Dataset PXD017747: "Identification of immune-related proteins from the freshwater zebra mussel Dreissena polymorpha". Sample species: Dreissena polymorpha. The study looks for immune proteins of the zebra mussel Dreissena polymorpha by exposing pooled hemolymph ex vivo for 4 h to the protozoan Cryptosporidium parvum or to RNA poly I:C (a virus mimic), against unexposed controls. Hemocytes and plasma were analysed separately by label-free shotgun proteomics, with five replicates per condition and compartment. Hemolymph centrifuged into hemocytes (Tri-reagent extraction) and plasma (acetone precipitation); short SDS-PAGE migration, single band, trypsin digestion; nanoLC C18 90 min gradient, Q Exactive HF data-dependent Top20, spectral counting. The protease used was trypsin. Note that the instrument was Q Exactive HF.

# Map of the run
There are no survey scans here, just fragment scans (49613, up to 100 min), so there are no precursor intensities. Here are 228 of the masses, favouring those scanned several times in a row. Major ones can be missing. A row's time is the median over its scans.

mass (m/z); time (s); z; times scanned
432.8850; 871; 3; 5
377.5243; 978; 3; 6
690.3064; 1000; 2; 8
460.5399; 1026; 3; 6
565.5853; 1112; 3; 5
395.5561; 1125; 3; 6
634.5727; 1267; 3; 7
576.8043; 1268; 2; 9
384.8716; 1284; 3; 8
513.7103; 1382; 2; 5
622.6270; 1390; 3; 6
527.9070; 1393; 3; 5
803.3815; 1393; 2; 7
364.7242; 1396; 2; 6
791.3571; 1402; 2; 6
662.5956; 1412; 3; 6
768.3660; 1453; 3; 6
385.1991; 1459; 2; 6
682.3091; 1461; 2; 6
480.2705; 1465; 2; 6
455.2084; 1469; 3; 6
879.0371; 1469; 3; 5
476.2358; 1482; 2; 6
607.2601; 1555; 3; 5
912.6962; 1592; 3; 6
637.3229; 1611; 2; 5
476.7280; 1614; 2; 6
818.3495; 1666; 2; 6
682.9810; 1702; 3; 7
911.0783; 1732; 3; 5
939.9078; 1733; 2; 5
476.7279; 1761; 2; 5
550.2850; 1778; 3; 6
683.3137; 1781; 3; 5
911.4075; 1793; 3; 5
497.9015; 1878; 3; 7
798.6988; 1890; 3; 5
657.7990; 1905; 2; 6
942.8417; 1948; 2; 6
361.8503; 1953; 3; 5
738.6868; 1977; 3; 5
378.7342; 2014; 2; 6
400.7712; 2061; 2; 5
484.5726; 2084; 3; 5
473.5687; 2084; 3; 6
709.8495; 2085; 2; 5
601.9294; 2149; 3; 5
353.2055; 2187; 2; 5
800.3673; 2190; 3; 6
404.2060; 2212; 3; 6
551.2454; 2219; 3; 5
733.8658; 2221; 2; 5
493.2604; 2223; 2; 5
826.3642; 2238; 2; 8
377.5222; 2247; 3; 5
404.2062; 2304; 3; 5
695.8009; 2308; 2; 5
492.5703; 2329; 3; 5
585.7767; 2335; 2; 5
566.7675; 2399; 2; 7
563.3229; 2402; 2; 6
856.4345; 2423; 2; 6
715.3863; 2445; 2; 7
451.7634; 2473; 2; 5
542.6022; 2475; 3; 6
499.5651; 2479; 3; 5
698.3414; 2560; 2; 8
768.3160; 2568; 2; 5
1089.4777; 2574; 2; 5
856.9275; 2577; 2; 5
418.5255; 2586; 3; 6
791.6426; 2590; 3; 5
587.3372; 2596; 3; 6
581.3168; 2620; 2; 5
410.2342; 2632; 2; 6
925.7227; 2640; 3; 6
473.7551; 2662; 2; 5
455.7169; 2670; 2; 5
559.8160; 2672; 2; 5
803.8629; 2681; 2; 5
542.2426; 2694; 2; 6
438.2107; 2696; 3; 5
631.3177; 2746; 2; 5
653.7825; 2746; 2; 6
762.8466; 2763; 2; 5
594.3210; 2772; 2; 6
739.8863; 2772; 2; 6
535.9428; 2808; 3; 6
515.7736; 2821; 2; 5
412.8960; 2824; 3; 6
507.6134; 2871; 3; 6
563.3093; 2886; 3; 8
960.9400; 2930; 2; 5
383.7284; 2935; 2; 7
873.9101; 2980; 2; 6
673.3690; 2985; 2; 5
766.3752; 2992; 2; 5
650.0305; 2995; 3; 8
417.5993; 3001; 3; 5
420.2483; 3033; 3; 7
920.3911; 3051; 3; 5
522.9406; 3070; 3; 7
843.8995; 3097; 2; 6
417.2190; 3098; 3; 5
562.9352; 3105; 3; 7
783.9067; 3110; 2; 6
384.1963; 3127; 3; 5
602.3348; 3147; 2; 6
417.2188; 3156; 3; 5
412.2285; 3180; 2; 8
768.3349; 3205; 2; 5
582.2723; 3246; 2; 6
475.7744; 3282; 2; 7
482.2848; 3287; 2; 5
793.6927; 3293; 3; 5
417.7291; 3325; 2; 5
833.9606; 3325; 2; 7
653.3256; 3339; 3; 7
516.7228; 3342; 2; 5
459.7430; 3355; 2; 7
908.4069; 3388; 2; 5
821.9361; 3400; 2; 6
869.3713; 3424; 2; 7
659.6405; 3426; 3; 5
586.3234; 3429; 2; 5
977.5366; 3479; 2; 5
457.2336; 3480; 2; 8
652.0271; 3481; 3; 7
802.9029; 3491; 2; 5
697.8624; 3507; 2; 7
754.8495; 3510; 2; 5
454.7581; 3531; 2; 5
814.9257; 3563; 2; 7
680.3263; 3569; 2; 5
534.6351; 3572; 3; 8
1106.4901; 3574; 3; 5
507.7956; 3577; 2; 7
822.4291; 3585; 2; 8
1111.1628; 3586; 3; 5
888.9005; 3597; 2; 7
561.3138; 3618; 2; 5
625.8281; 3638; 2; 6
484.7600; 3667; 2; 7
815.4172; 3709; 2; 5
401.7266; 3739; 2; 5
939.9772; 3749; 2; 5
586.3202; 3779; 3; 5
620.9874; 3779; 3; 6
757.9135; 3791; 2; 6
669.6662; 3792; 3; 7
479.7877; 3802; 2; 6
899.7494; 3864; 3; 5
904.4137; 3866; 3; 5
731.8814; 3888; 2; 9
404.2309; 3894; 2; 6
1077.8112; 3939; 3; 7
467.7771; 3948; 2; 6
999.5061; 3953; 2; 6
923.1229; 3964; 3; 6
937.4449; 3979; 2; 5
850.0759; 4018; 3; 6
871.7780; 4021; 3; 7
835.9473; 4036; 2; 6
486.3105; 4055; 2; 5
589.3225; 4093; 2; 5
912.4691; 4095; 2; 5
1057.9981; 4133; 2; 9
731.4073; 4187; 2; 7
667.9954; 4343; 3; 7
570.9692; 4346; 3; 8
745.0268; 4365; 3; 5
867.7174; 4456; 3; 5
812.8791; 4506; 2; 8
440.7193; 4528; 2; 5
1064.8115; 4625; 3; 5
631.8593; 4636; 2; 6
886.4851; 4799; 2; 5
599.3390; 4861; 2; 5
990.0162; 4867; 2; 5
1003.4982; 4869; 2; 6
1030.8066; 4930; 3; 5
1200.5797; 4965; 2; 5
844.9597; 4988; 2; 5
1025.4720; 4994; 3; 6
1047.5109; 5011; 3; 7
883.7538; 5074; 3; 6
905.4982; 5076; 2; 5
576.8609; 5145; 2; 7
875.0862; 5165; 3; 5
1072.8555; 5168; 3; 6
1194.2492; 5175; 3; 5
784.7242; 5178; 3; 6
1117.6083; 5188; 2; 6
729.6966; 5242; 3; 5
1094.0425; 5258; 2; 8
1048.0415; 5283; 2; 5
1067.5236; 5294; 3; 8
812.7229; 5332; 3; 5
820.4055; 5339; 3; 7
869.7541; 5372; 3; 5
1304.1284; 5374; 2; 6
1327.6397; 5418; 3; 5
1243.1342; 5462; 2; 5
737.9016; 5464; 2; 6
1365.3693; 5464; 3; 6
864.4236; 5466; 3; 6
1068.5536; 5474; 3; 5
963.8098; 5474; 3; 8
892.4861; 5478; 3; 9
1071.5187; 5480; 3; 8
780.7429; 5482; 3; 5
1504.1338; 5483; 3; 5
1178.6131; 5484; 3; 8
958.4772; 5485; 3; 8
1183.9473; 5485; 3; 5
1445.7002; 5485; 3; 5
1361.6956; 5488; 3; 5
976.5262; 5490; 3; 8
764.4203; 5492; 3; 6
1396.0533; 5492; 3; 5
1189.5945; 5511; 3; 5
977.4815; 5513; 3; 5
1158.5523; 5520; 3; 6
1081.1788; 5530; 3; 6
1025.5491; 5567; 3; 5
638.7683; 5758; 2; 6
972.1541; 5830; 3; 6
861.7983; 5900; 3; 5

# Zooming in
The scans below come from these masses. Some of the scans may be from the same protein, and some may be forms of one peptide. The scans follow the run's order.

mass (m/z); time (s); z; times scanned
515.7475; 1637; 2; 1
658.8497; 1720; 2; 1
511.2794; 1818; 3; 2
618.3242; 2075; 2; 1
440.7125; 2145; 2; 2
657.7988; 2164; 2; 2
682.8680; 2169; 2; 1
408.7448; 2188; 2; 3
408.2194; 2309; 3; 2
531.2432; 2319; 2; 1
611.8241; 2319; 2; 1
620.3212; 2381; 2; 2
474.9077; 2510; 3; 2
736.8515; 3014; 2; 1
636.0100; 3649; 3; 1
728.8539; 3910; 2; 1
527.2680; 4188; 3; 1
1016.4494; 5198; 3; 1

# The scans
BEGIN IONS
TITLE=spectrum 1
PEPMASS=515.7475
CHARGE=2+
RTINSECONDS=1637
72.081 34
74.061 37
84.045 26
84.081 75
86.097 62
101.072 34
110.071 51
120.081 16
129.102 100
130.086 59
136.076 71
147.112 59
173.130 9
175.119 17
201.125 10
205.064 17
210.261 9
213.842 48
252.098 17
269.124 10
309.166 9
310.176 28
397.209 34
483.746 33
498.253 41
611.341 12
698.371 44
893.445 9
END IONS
Fragment annotation:
147.112: y1
310.176: y2
397.209: y3
498.253: y4
611.341: y5
698.371: y6
205.064: b2
129.102: y1-H2O
130.086: y1-NH3
269.124: b3-CH4SO
483.746: p-CH4SO^2+
173.130: internal-SL-CO
201.125: internal-SL
74.061: imm(T)
84.045: imm(Q-NH3)
84.081: imm(K-NH3)
86.097: imm(L/I)
101.072: imm(Q)
136.076: imm(Y)
Proposed peptide: M(ox)GQSLTSYK
Confidence: 99%
Protein: C-type lectin domain-containing protein (DPMN_100969, A0A9D4R7X0)

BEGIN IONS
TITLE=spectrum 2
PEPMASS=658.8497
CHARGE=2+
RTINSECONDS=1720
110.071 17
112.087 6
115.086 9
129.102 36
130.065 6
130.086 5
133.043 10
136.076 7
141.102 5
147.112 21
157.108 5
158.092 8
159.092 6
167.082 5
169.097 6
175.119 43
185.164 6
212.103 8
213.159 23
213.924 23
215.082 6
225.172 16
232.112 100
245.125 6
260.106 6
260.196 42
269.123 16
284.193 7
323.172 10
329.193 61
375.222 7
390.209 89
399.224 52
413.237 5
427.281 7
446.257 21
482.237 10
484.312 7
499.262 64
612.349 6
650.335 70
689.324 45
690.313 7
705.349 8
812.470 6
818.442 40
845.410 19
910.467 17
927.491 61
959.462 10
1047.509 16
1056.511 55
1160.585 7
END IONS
Fragment annotation:
175.119: y1
390.209: y3
705.349: y6
818.442: y7
1047.509: y9
1160.585: y10
499.262: b4
612.349: b5
812.470: b7
927.491: b8
157.108: y1-H2O
158.092: y1-NH3
245.125: y2-NH3
482.237: b4-NH3
910.467: b8-NH3
650.335: p-NH3^2+
112.087: imm(R-NH3)
Proposed peptide: RINDITVDQSR
Confidence: 99%
Protein: C-type lectin domain-containing protein (DPMN_100969, A0A9D4R7X0)

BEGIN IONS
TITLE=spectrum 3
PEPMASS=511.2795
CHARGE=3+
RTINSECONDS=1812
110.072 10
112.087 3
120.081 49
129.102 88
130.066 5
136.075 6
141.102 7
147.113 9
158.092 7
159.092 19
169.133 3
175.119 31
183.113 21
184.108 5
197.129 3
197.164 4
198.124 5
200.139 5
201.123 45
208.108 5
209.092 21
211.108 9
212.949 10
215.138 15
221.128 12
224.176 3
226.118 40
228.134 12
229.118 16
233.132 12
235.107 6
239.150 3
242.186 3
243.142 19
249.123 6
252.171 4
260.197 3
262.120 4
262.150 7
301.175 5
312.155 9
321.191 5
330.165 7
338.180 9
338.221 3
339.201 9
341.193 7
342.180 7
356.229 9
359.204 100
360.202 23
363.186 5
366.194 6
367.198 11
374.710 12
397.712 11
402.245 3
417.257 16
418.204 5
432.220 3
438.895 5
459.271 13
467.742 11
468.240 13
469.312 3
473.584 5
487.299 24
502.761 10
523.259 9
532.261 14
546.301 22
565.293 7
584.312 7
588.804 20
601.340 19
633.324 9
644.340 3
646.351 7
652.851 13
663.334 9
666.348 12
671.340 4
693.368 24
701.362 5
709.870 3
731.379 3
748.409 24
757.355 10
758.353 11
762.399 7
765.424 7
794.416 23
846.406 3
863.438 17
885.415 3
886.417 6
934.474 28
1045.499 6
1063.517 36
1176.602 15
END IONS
Fragment annotation:
175.119: y1
262.150: y2
359.204: y3
487.299: y4
601.340: y5
301.175: y5^2+
748.409: y6
374.710: y6^2+
863.438: y7
432.220: y7^2+
934.474: y8
467.742: y8^2+
1063.517: y9
532.261: y9^2+
1176.602: y10
588.804: y10^2+
652.851: y11^2+
709.870: y12^2+
473.584: y12^3+
228.134: b2
356.229: b3
469.312: b4
158.092: y1-NH3
341.193: y3-H2O
342.180: y3-NH3
584.312: y5-NH3
731.379: y6-NH3
366.194: y6-NH3^2+
846.406: y7-NH3
1045.499: y9-H2O
523.259: y9-H2O^2+
644.340: y11-NH3^2+
701.362: y12-NH3^2+
211.108: b2-NH3
338.221: b3-H2O
339.201: b3-NH3
200.139: a2
242.186: internal-KL
262.120: internal-FN
112.087: imm(R-NH3)
120.081: imm(F)
468.240: y8^2+ iso1
Proposed peptide: INKLEADFNKPSR
Confidence: 99%
Protein: C-type lectin domain-containing protein (DPMN_100969, A0A9D4R7X0)

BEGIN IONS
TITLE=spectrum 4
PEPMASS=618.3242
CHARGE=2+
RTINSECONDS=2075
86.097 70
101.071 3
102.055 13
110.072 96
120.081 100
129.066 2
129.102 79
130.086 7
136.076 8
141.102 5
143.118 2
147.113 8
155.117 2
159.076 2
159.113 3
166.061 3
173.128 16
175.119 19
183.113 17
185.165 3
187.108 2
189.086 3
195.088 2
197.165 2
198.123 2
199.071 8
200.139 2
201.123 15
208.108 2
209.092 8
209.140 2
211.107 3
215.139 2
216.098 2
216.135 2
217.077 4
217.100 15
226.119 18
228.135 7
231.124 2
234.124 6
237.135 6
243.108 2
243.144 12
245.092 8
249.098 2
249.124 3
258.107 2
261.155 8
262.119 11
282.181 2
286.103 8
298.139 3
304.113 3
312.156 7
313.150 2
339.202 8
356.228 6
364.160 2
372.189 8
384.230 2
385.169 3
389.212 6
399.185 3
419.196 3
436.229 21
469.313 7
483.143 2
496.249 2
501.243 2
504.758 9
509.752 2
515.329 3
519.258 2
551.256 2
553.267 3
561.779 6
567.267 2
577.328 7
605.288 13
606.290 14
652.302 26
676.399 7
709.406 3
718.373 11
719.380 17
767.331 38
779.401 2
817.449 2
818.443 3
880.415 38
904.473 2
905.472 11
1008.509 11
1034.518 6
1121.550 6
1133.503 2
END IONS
Fragment annotation:
175.119: y1
436.229: y3
551.256: y4
652.302: y5
767.331: y6
880.415: y7
1008.509: y8
504.758: y8^2+
561.779: y9^2+
228.135: b2
356.228: b3
469.313: b4
496.249: y8-NH3^2+
553.267: y9-NH3^2+
211.107: b2-NH3
339.202: b3-NH3
200.139: a2
86.097: imm(L/I)
120.081: imm(F)
Proposed peptide: INKLDTDFNR
Confidence: 99%
Protein: C-type lectin domain-containing protein (DPMN_100969, A0A9D4R7X0)
Looks chimeric with: LSESVISEQNK/2 at m/z 617.32, with y1 147.113, b2 201.123, y2 261.155, y3 389.212, y5 605.288, y6 718.373, y8 904.473

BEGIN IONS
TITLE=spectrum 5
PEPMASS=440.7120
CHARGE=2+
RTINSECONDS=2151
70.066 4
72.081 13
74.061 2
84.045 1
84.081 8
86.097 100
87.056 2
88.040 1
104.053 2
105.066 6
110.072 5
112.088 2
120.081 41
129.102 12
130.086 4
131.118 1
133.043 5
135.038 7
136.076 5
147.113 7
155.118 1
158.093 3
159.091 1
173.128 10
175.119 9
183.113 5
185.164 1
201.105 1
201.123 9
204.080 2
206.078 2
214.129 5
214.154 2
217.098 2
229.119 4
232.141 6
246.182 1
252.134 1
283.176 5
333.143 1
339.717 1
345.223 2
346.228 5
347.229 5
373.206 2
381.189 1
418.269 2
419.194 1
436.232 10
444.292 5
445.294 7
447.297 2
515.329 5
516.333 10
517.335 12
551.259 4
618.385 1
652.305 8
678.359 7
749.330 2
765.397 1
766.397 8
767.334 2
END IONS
Against scan 4, the neutral mass is about 355.22 Da lighter. The peaks in common include scan 4's y1, y3, y4, y5 and y6.
Fragment annotation:
175.119: y1
436.232: y3
551.259: y4
652.305: y5
767.334: y6
229.119: b2
158.093: y1-NH3
749.330: y6-H2O
201.123: a2
74.061: imm(T)
86.097: imm(L/I)
87.056: imm(N)
88.040: imm(D)
112.088: imm(R-NH3)
120.081: imm(F)
Proposed peptide: LDTDFNR
Confidence: 95%
Protein: C-type lectin domain-containing protein (DPMN_100969, A0A9D4R7X0)

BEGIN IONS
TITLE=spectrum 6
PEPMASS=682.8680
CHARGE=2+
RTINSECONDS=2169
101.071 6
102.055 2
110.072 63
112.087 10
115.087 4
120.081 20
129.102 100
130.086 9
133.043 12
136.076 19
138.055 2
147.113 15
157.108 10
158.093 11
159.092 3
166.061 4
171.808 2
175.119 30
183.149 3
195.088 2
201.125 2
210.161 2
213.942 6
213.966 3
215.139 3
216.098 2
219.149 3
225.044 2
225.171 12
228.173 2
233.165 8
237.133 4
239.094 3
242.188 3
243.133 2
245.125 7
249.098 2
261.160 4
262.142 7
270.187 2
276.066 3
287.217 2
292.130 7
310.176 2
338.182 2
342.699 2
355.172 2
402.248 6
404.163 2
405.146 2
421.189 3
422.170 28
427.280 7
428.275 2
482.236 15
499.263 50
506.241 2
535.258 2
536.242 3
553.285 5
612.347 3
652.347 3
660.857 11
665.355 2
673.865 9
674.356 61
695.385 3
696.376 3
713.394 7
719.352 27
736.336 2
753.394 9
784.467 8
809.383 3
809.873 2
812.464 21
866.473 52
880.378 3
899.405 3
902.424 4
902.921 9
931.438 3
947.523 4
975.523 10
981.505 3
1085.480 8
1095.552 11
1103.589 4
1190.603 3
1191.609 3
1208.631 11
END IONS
Fragment annotation:
175.119: y1
652.347: y5
753.394: y6
866.473: y7
981.505: y8
1095.552: y9
1208.631: y10
270.187: b2
499.263: b4
612.347: b5
713.394: b6
812.464: b7
975.523: b8
1103.589: b9
1190.603: b10
157.108: y1-H2O
158.093: y1-NH3
245.125: y2-NH3
535.258: y4-H2O
536.242: y4-NH3
1191.609: y10-NH3
482.236: b4-NH3
695.385: b6-H2O
696.376: b6-NH3
784.467: a7
673.865: p-H2O^2+
674.356: p-NH3^2+
201.125: internal-TV
215.139: internal-IT
216.098: internal-QS
292.130: internal-YQ
101.071: imm(Q)
112.087: imm(R-NH3)
136.076: imm(Y)
Proposed peptide: RINDITVYQSR
Confidence: 99%
Protein: C-type lectin domain-containing protein (DPMN_100969, A0A9D4R7X0)

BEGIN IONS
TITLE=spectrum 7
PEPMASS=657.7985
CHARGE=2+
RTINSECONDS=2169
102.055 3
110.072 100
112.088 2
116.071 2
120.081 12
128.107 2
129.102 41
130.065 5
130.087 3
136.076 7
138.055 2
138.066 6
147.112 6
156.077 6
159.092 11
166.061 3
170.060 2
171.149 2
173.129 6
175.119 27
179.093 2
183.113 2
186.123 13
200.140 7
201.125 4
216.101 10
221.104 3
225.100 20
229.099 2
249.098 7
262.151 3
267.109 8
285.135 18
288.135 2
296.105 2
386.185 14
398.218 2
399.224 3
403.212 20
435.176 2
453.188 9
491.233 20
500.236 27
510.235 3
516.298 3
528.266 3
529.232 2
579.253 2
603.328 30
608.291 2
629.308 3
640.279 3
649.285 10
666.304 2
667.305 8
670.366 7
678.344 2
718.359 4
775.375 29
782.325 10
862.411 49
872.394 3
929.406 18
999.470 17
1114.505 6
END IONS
Fragment annotation:
175.119: y1
403.212: y3
516.298: y4
603.328: y5
718.359: y6
775.375: y7
862.411: y8
999.470: y9
500.236: y9^2+
453.188: b3
386.185: y3-NH3
491.233: y9-H2O^2+
435.176: b3-H2O
288.135: a2
649.285: p-NH3^2+
173.129: internal-SI-CO
183.113: internal-SI-H2O
201.125: internal-SI
225.100: internal-HS
229.099: internal-PM
249.098: internal-EH-H2O
267.109: internal-EH
102.055: imm(E)
110.072: imm(H)
112.088: imm(R-NH3)
159.092: imm(W)
Proposed peptide: WEHSGDSIPMR
Confidence: 99%
Protein: C-type lectin domain-containing protein (DPMN_100969, A0A9D4R7X0)

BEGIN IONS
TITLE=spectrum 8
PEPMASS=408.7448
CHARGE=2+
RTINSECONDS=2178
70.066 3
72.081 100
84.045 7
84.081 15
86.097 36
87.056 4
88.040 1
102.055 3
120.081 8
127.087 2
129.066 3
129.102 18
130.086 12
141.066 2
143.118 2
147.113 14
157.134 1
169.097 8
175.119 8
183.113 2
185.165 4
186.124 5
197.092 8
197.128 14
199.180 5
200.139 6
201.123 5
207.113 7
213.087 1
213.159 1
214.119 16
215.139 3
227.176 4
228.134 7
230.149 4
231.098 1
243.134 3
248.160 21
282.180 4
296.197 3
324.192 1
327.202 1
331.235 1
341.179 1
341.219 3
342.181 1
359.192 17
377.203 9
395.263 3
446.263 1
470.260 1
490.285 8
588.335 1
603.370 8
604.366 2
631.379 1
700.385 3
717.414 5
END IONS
Fragment annotation:
147.113: y1
248.160: y2
377.203: y3
490.285: y4
603.370: y5
717.414: y6
214.119: b2
327.202: b3
129.102: y1-H2O
130.086: y1-NH3
230.149: y2-H2O
359.192: y3-H2O
700.385: y6-NH3
197.092: b2-NH3
186.124: a2
199.180: internal-LI-CO
200.139: internal-NL-CO
213.087: internal-ET-H2O
215.139: internal-IE-CO
227.176: internal-LI
228.134: internal-NL
231.098: internal-ET
243.134: internal-IE
341.219: internal-NLI
470.260: internal-NLIE
72.081: imm(V)
84.045: imm(E-H2O)
84.081: imm(K-NH3)
86.097: imm(L/I)
87.056: imm(N)
102.055: imm(E)
Proposed peptide: VNLIETK
Confidence: 99%
Protein: C-type lectin domain-containing protein (DPMN_100969, A0A9D4R7X0)

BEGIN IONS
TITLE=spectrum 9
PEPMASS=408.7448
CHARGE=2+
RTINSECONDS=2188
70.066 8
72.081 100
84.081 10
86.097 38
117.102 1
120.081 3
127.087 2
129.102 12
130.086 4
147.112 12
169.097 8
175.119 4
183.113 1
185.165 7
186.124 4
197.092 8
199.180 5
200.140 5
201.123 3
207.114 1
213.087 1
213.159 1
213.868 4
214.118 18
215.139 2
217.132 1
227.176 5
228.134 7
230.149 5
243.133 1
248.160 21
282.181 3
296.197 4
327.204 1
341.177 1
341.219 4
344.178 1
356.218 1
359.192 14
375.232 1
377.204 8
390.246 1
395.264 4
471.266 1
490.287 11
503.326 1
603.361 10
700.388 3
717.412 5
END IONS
The same precursor as scan 8 and at about the same time. Shared peaks include scan 8's b2, b3, y1, y2, y3, y4 and y6.
Fragment annotation:
147.112: y1
248.160: y2
377.204: y3
490.287: y4
717.412: y6
214.118: b2
327.204: b3
129.102: y1-H2O
130.086: y1-NH3
230.149: y2-H2O
359.192: y3-H2O
700.388: y6-NH3
197.092: b2-NH3
186.124: a2
199.180: internal-LI-CO
200.140: internal-NL-CO
215.139: internal-IE-CO
227.176: internal-LI
228.134: internal-NL
243.133: internal-IE
341.219: internal-NLI
344.178: internal-IET
356.218: internal-LIE
72.081: imm(V)
84.081: imm(K-NH3)
86.097: imm(L/I)
Proposed peptide: VNLIETK
Confidence: 99%
Protein: C-type lectin domain-containing protein (DPMN_100969, A0A9D4R7X0)

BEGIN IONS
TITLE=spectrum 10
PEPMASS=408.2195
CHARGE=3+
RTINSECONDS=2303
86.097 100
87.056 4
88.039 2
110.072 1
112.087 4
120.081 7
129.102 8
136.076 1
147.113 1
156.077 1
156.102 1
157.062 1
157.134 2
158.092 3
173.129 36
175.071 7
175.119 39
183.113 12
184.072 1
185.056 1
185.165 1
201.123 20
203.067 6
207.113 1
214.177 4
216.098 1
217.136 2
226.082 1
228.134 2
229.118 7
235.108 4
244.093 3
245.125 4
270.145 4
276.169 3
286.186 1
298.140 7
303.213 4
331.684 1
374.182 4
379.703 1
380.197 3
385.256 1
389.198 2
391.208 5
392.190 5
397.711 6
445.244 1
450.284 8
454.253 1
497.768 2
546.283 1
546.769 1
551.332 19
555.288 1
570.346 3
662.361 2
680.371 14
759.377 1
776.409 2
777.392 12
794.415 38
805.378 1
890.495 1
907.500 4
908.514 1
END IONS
Fragment annotation:
175.119: y1
303.213: y2
450.284: y3
551.332: y4
276.169: y4^2+
680.371: y5
794.415: y6
397.711: y6^2+
907.500: y7
454.253: y7^2+
497.768: y8^2+
555.288: y9^2+
229.118: b2
158.092: y1-NH3
286.186: y2-NH3
662.361: y5-H2O
331.684: y5-H2O^2+
776.409: y6-H2O
777.392: y6-NH3
389.198: y6-NH3^2+
445.244: y7-H2O^2+
546.283: y9-H2O^2+
546.769: y9-NH3^2+
298.140: b3-H2O
201.123: a2
175.071: internal-DS-CO
185.056: internal-DS-H2O
203.067: internal-DS
216.098: internal-NE-CO
226.082: internal-NE-H2O
228.134: internal-LN
244.093: internal-NE
86.097: imm(L/I)
87.056: imm(N)
88.039: imm(D)
112.087: imm(R-NH3)
120.081: imm(F)
Proposed peptide: LDSLNETFKR
Confidence: 99%
Protein: C-type lectin domain-containing protein (DPMN_100969, A0A9D4R7X0)

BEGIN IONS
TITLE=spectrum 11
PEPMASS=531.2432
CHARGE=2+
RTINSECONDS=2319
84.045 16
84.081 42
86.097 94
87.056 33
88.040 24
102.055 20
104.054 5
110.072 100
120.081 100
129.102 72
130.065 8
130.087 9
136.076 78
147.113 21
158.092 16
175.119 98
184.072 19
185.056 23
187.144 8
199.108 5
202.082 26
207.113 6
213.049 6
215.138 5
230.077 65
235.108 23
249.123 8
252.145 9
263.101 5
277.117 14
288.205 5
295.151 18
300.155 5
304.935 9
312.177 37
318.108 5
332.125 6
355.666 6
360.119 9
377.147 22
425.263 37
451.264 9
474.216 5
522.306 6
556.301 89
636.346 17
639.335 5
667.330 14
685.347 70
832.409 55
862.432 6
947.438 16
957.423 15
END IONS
Fragment annotation:
175.119: y1
312.177: y2
425.263: y3
556.301: y4
685.347: y5
832.409: y6
947.438: y7
474.216: y7^2+
230.077: b2
377.147: b3
158.092: y1-NH3
295.151: y2-NH3
667.330: y5-H2O
213.049: b2-NH3
360.119: b3-NH3
87.056: a1
202.082: a2
235.108: internal-DF-CO
249.123: internal-FE-CO
263.101: internal-DF
277.117: internal-FE
84.045: imm(E-H2O)
86.097: imm(L/I)
88.040: imm(D)
102.055: imm(E)
104.054: imm(M)
110.072: imm(H)
120.081: imm(F)
Proposed peptide: NDFEMIHR
Confidence: 99%
Protein: C-type lectin domain-containing protein (DPMN_100969, A0A9D4R7X0)

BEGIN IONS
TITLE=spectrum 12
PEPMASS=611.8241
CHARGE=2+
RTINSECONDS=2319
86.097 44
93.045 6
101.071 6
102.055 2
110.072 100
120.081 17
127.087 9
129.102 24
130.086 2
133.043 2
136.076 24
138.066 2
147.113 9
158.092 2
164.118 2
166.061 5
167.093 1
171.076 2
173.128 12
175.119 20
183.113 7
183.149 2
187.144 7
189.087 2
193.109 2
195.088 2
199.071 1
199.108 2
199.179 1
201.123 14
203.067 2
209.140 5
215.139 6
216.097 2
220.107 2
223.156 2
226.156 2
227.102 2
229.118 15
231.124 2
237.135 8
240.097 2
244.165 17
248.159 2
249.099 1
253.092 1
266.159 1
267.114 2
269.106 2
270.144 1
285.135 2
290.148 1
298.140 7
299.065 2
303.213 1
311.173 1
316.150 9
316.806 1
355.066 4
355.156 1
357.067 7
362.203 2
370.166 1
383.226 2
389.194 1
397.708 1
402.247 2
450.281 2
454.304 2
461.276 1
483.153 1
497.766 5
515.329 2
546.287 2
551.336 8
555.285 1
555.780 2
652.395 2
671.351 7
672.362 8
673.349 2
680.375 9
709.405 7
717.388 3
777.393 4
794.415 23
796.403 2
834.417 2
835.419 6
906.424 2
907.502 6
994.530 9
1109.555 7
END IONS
Same neutral mass as scan 10, in a different charge state and at about the same time. Shared peaks include that scan's y3, y4, y5, y6, y6^2+, y7, y8^2+ and y9^2+.
Fragment annotation:
175.119: y1
303.213: y2
450.281: y3
551.336: y4
680.375: y5
794.415: y6
397.708: y6^2+
907.502: y7
994.530: y8
497.766: y8^2+
1109.555: y9
555.285: y9^2+
229.118: b2
316.150: b3
158.092: y1-NH3
777.393: y6-NH3
389.194: y6-NH3^2+
546.287: y9-H2O^2+
298.140: b3-H2O
201.123: a2
86.097: imm(L/I)
102.055: imm(E)
120.081: imm(F)
Proposed peptide: LDSLNETFKR
Confidence: 99%
Protein: C-type lectin domain-containing protein (DPMN_100969, A0A9D4R7X0)

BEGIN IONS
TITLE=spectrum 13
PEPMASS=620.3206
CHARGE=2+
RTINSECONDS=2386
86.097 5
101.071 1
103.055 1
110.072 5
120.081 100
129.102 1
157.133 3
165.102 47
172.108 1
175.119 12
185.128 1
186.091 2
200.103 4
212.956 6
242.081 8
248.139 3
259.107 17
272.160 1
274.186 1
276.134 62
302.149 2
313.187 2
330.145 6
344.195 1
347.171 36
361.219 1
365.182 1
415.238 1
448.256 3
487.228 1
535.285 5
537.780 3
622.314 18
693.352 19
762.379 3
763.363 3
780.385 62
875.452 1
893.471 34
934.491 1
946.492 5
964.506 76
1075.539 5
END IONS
Fragment annotation:
175.119: y1
274.186: y2
361.219: y3
448.256: y4
535.285: y5
622.314: y6
693.352: y7
780.385: y8
893.471: y9
964.506: y10
276.134: b2
347.171: b3
344.195: y3-NH3
762.379: y8-H2O
763.363: y8-NH3
875.452: y9-H2O
946.492: y10-H2O
1075.539: y11-NH3
537.780: y11-H2O^2+
259.107: b2-NH3
330.145: b3-NH3
248.139: a2
157.133: internal-AL-CO
172.108: internal-QA-CO
185.128: internal-AL
200.103: internal-QA
272.160: internal-ALS
313.187: internal-QAL
86.097: imm(L/I)
101.071: imm(Q)
120.081: imm(F)
Proposed peptide: FQALSASSSSVR
Confidence: 99%
Protein: C-type lectin domain-containing protein (DPMN_100969, A0A9D4R7X0)

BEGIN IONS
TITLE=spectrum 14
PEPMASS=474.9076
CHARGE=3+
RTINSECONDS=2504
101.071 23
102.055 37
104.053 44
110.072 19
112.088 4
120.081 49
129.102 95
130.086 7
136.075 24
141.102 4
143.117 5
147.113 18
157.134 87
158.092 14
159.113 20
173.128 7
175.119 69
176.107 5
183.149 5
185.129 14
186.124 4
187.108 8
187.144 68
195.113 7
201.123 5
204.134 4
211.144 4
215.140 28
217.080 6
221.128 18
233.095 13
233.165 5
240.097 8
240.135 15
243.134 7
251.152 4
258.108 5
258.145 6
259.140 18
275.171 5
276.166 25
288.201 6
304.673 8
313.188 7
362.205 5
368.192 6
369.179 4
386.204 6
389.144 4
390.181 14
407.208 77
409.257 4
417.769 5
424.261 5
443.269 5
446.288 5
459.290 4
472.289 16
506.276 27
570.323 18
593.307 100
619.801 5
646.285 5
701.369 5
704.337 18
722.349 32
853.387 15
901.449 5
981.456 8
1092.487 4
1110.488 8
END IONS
Fragment annotation:
175.119: y1
276.166: y2
407.208: y3
506.276: y4
593.307: y5
722.349: y6
853.387: y7
981.456: y8
1110.488: y9
619.801: y10^2+
185.129: b2
570.323: b5
701.369: b6
158.092: y1-NH3
259.140: y2-NH3
390.181: y3-NH3
704.337: y6-H2O
1092.487: y9-H2O
424.261: b4-H2O
157.134: a2
159.113: internal-SV-CO
187.108: internal-SV
217.080: internal-ES
233.095: internal-MT
240.097: internal-EQ-H2O
240.135: internal-KE-H2O
258.108: internal-EQ
258.145: internal-KE
368.192: internal-KEQ-H2O
386.204: internal-KEQ
101.071: imm(Q)
102.055: imm(E)
104.053: imm(M)
112.088: imm(R-NH3)
Proposed peptide: AIKEQMESVMTR
Confidence: 99%
Protein: C-type lectin domain-containing protein (DPMN_100969, A0A9D4R7X0)

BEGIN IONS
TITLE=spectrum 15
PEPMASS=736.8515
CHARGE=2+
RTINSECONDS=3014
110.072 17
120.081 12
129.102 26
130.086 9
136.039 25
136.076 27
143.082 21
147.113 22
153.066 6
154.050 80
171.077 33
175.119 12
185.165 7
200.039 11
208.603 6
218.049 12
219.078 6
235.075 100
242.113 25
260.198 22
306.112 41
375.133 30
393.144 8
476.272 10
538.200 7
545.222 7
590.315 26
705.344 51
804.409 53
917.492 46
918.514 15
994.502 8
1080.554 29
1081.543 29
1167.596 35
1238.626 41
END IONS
Fragment annotation:
147.113: y1
260.198: y2
476.272: y4
590.315: y5
705.344: y6
804.409: y7
917.492: y8
1080.554: y9
1167.596: y10
1238.626: y11
235.075: b2
306.112: b3
393.144: b4
129.102: y1-H2O
130.086: y1-NH3
171.077: b2-CH4SO
242.113: b3-CH4SO
375.133: b4-H2O
538.200: b5-H2O
219.078: internal-M(ox)A
136.076: imm(Y)
Proposed peptide: SM(ox)ASYIVDNSELK
Confidence: 99%
Protein: C-type lectin domain-containing protein (DPMN_100969, A0A9D4R7X0)

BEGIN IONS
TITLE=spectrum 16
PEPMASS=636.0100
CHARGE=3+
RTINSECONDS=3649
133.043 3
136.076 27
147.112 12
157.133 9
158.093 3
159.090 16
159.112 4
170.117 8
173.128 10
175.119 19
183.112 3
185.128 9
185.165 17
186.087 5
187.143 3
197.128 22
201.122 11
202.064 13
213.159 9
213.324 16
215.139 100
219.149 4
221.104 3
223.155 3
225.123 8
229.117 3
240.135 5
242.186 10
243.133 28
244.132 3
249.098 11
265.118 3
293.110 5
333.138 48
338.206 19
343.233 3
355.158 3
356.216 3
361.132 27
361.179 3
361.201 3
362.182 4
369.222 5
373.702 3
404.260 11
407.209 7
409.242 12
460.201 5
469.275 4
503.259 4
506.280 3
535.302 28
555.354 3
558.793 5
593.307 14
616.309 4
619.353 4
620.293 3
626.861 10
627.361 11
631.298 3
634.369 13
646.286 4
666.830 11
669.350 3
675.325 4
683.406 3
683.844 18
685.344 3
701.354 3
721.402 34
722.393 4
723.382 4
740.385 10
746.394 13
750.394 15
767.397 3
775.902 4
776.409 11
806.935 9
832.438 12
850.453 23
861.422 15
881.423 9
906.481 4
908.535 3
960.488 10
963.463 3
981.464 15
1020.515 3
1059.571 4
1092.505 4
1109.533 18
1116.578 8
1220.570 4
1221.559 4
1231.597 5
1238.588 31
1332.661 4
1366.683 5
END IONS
Fragment annotation:
147.112: y1
404.260: y3
535.302: y4
634.369: y5
721.402: y6
361.201: y6^2+
850.453: y7
1109.533: y9
1238.588: y10
1366.683: y11
683.844: y11^2+
740.385: y12^2+
775.902: y13^2+
832.438: y14^2+
243.133: b2
356.216: b3
593.307: b10^2+
963.463: y8-H2O
1092.505: y9-NH3
1220.570: y10-H2O
1221.559: y10-NH3
675.325: y11-NH3^2+
767.397: y13-NH3^2+
225.123: b2-H2O
338.206: b3-H2O
409.242: b4-H2O
215.139: a2
157.133: internal-LA-CO
185.128: internal-LA
242.186: internal-IK
Proposed peptide: EILAIKEQMESVMTRK
Confidence: 99%
Protein: C-type lectin domain-containing protein (DPMN_100969, A0A9D4R7X0)

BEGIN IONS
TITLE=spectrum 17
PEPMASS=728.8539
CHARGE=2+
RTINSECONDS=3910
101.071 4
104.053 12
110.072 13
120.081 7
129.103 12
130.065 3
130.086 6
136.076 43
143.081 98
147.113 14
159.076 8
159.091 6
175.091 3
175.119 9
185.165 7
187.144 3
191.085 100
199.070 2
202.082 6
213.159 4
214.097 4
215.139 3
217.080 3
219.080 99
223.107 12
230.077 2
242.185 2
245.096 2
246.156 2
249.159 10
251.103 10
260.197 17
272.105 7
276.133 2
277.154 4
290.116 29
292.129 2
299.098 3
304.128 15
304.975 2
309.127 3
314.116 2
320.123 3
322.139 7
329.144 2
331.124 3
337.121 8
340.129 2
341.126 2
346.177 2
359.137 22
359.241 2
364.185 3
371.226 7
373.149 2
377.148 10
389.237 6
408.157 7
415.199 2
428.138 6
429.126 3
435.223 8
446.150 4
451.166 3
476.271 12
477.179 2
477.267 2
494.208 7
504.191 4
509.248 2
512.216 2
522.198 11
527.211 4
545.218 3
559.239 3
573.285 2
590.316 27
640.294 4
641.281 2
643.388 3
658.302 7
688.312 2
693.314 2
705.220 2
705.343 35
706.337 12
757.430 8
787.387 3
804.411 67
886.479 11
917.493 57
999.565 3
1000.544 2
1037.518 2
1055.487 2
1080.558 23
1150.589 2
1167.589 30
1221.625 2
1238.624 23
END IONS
Relative to scan 15, this peptide measures about 16.00 Da lighter. The peaks in common include that scan's y4, y5, y6, y7, y8, y9, y10 and y11. Moved by the same mass: scan 15's b2 to 219.080, b3 to 290.116, b4 to 377.148.
Fragment annotation:
147.113: y1
260.197: y2
389.237: y3
476.271: y4
590.316: y5
705.343: y6
804.411: y7
917.493: y8
1080.558: y9
1167.589: y10
1238.624: y11
219.080: b2
290.116: b3
377.148: b4
129.103: y1-H2O
130.086: y1-NH3
242.185: y2-H2O
371.226: y3-H2O
573.285: y5-NH3
688.312: y6-NH3
787.387: y7-NH3
272.105: b3-H2O
359.137: b4-H2O
522.198: b5-H2O
191.085: a2
159.076: internal-AS
185.165: internal-IV-CO
199.070: internal-SE-H2O
202.082: internal-NS
213.159: internal-IV
217.080: internal-SE
223.107: internal-SY-CO
230.077: internal-DN
249.159: internal-YI-CO
251.103: internal-SY
277.154: internal-YI
304.128: internal-ASY-H2O
322.139: internal-ASY
329.144: internal-VDN
331.124: internal-NSE
346.177: internal-SYI-H2O
364.185: internal-SYI
435.223: internal-ASYI
446.150: internal-DNSE
104.053: imm(M)
136.076: imm(Y)
Proposed peptide: SMASYIVDNSELK
Confidence: 99%
Protein: C-type lectin domain-containing protein (DPMN_100969, A0A9D4R7X0)

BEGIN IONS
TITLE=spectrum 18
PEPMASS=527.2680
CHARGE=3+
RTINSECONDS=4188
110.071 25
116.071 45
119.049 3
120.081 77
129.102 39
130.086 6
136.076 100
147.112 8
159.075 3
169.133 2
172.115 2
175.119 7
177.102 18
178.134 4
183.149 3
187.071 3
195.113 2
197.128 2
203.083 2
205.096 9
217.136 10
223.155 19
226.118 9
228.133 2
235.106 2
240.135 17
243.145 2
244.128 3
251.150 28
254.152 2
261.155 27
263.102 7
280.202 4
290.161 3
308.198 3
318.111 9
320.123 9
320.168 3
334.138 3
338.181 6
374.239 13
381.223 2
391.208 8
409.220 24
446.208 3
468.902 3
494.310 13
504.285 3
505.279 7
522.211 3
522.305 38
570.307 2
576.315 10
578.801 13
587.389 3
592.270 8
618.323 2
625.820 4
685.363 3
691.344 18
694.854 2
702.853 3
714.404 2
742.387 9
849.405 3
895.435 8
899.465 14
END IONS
Fragment annotation:
147.112: y1
261.155: y2
374.239: y3
505.279: y4
576.315: y5
691.344: y6
895.435: y8
251.150: b2
338.181: b3
409.220: b4
522.305: b5
685.363: b6
742.387: b7
129.102: y1-H2O
130.086: y1-NH3
243.145: y2-H2O
244.128: y2-NH3
320.168: b3-H2O
391.208: b4-H2O
223.155: a2
381.223: a4
494.310: a5
159.075: internal-SA
177.102: internal-GF-CO
187.071: internal-DA
203.083: internal-AM
205.096: internal-GF
228.133: internal-IN
235.106: internal-FD-CO
263.102: internal-FD
318.111: internal-DAM
320.123: internal-GFD
334.138: internal-FDA
110.071: imm(H)
120.081: imm(F)
136.076: imm(Y)
Proposed peptide: HISALYGFDAMINK
Confidence: 99%
Protein: C-type lectin domain-containing protein (DPMN_100969, A0A9D4R7X0)

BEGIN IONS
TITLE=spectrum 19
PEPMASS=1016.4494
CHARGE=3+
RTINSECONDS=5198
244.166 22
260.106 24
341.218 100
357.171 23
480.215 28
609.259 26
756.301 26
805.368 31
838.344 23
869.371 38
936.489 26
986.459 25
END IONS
Fragment annotation:
480.215: y4
609.259: y5
756.301: y6
869.371: y7
260.106: b2
838.344: b8
Proposed peptide: VC(cam)SDVGGYLVEINSEEENAIIM(ox)EMSDK
Confidence: 60%
Protein: C-type lectin domain-containing protein (DPMN_100969, A0A9D4R7X0), if the peptide is right

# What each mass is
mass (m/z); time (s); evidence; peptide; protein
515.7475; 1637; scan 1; M(ox)GQSLTSYK; C-type lectin domain-containing protein (A0A9D4R7X0)
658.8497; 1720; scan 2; RINDITVDQSR; C-type lectin domain-containing protein (A0A9D4R7X0)
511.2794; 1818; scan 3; INKLEADFNKPSR; C-type lectin domain-containing protein (A0A9D4R7X0)
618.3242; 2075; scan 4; INKLDTDFNR; C-type lectin domain-containing protein (A0A9D4R7X0)
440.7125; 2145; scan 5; LDTDFNR; C-type lectin domain-containing protein (A0A9D4R7X0)
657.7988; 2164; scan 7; WEHSGDSIPMR; C-type lectin domain-containing protein (A0A9D4R7X0)
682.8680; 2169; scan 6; RINDITVYQSR; C-type lectin domain-containing protein (A0A9D4R7X0)
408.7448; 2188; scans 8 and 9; VNLIETK; C-type lectin domain-containing protein (A0A9D4R7X0)
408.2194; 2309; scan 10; LDSLNETFKR; C-type lectin domain-containing protein (A0A9D4R7X0)
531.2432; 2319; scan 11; NDFEMIHR; C-type lectin domain-containing protein (A0A9D4R7X0)
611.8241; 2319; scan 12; LDSLNETFKR; C-type lectin domain-containing protein (A0A9D4R7X0)
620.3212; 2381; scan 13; FQALSASSSSVR; C-type lectin domain-containing protein (A0A9D4R7X0)
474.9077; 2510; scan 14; AIKEQMESVMTR; C-type lectin domain-containing protein (A0A9D4R7X0)
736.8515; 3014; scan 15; SM(ox)ASYIVDNSELK; C-type lectin domain-containing protein (A0A9D4R7X0)
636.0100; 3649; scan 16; EILAIKEQMESVMTRK; C-type lectin domain-containing protein (A0A9D4R7X0)
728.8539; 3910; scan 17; SMASYIVDNSELK; C-type lectin domain-containing protein (A0A9D4R7X0)
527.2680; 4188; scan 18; HISALYGFDAMINK; C-type lectin domain-containing protein (A0A9D4R7X0)
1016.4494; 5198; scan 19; VC(cam)SDVGGYLVEINSEEENAIIM(ox)EMSDK (uncertain); C-type lectin domain-containing protein (A0A9D4R7X0), if the peptide is right

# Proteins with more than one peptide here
- Scans 1, 2, 3, 4, 5, 6, 7, 8, 9, 10, 11, 12, 13, 14, 15, 16, 17 and 18: 15 peptides of C-type lectin domain-containing protein (DPMN_100969, A0A9D4R7X0). These scans cover residues 108-115, 127-142, 147-173, 206-216, 265-277, 308-317, 325-345, 364-388 and 457-467 of its 525 residues. Scan 19 may belong here too.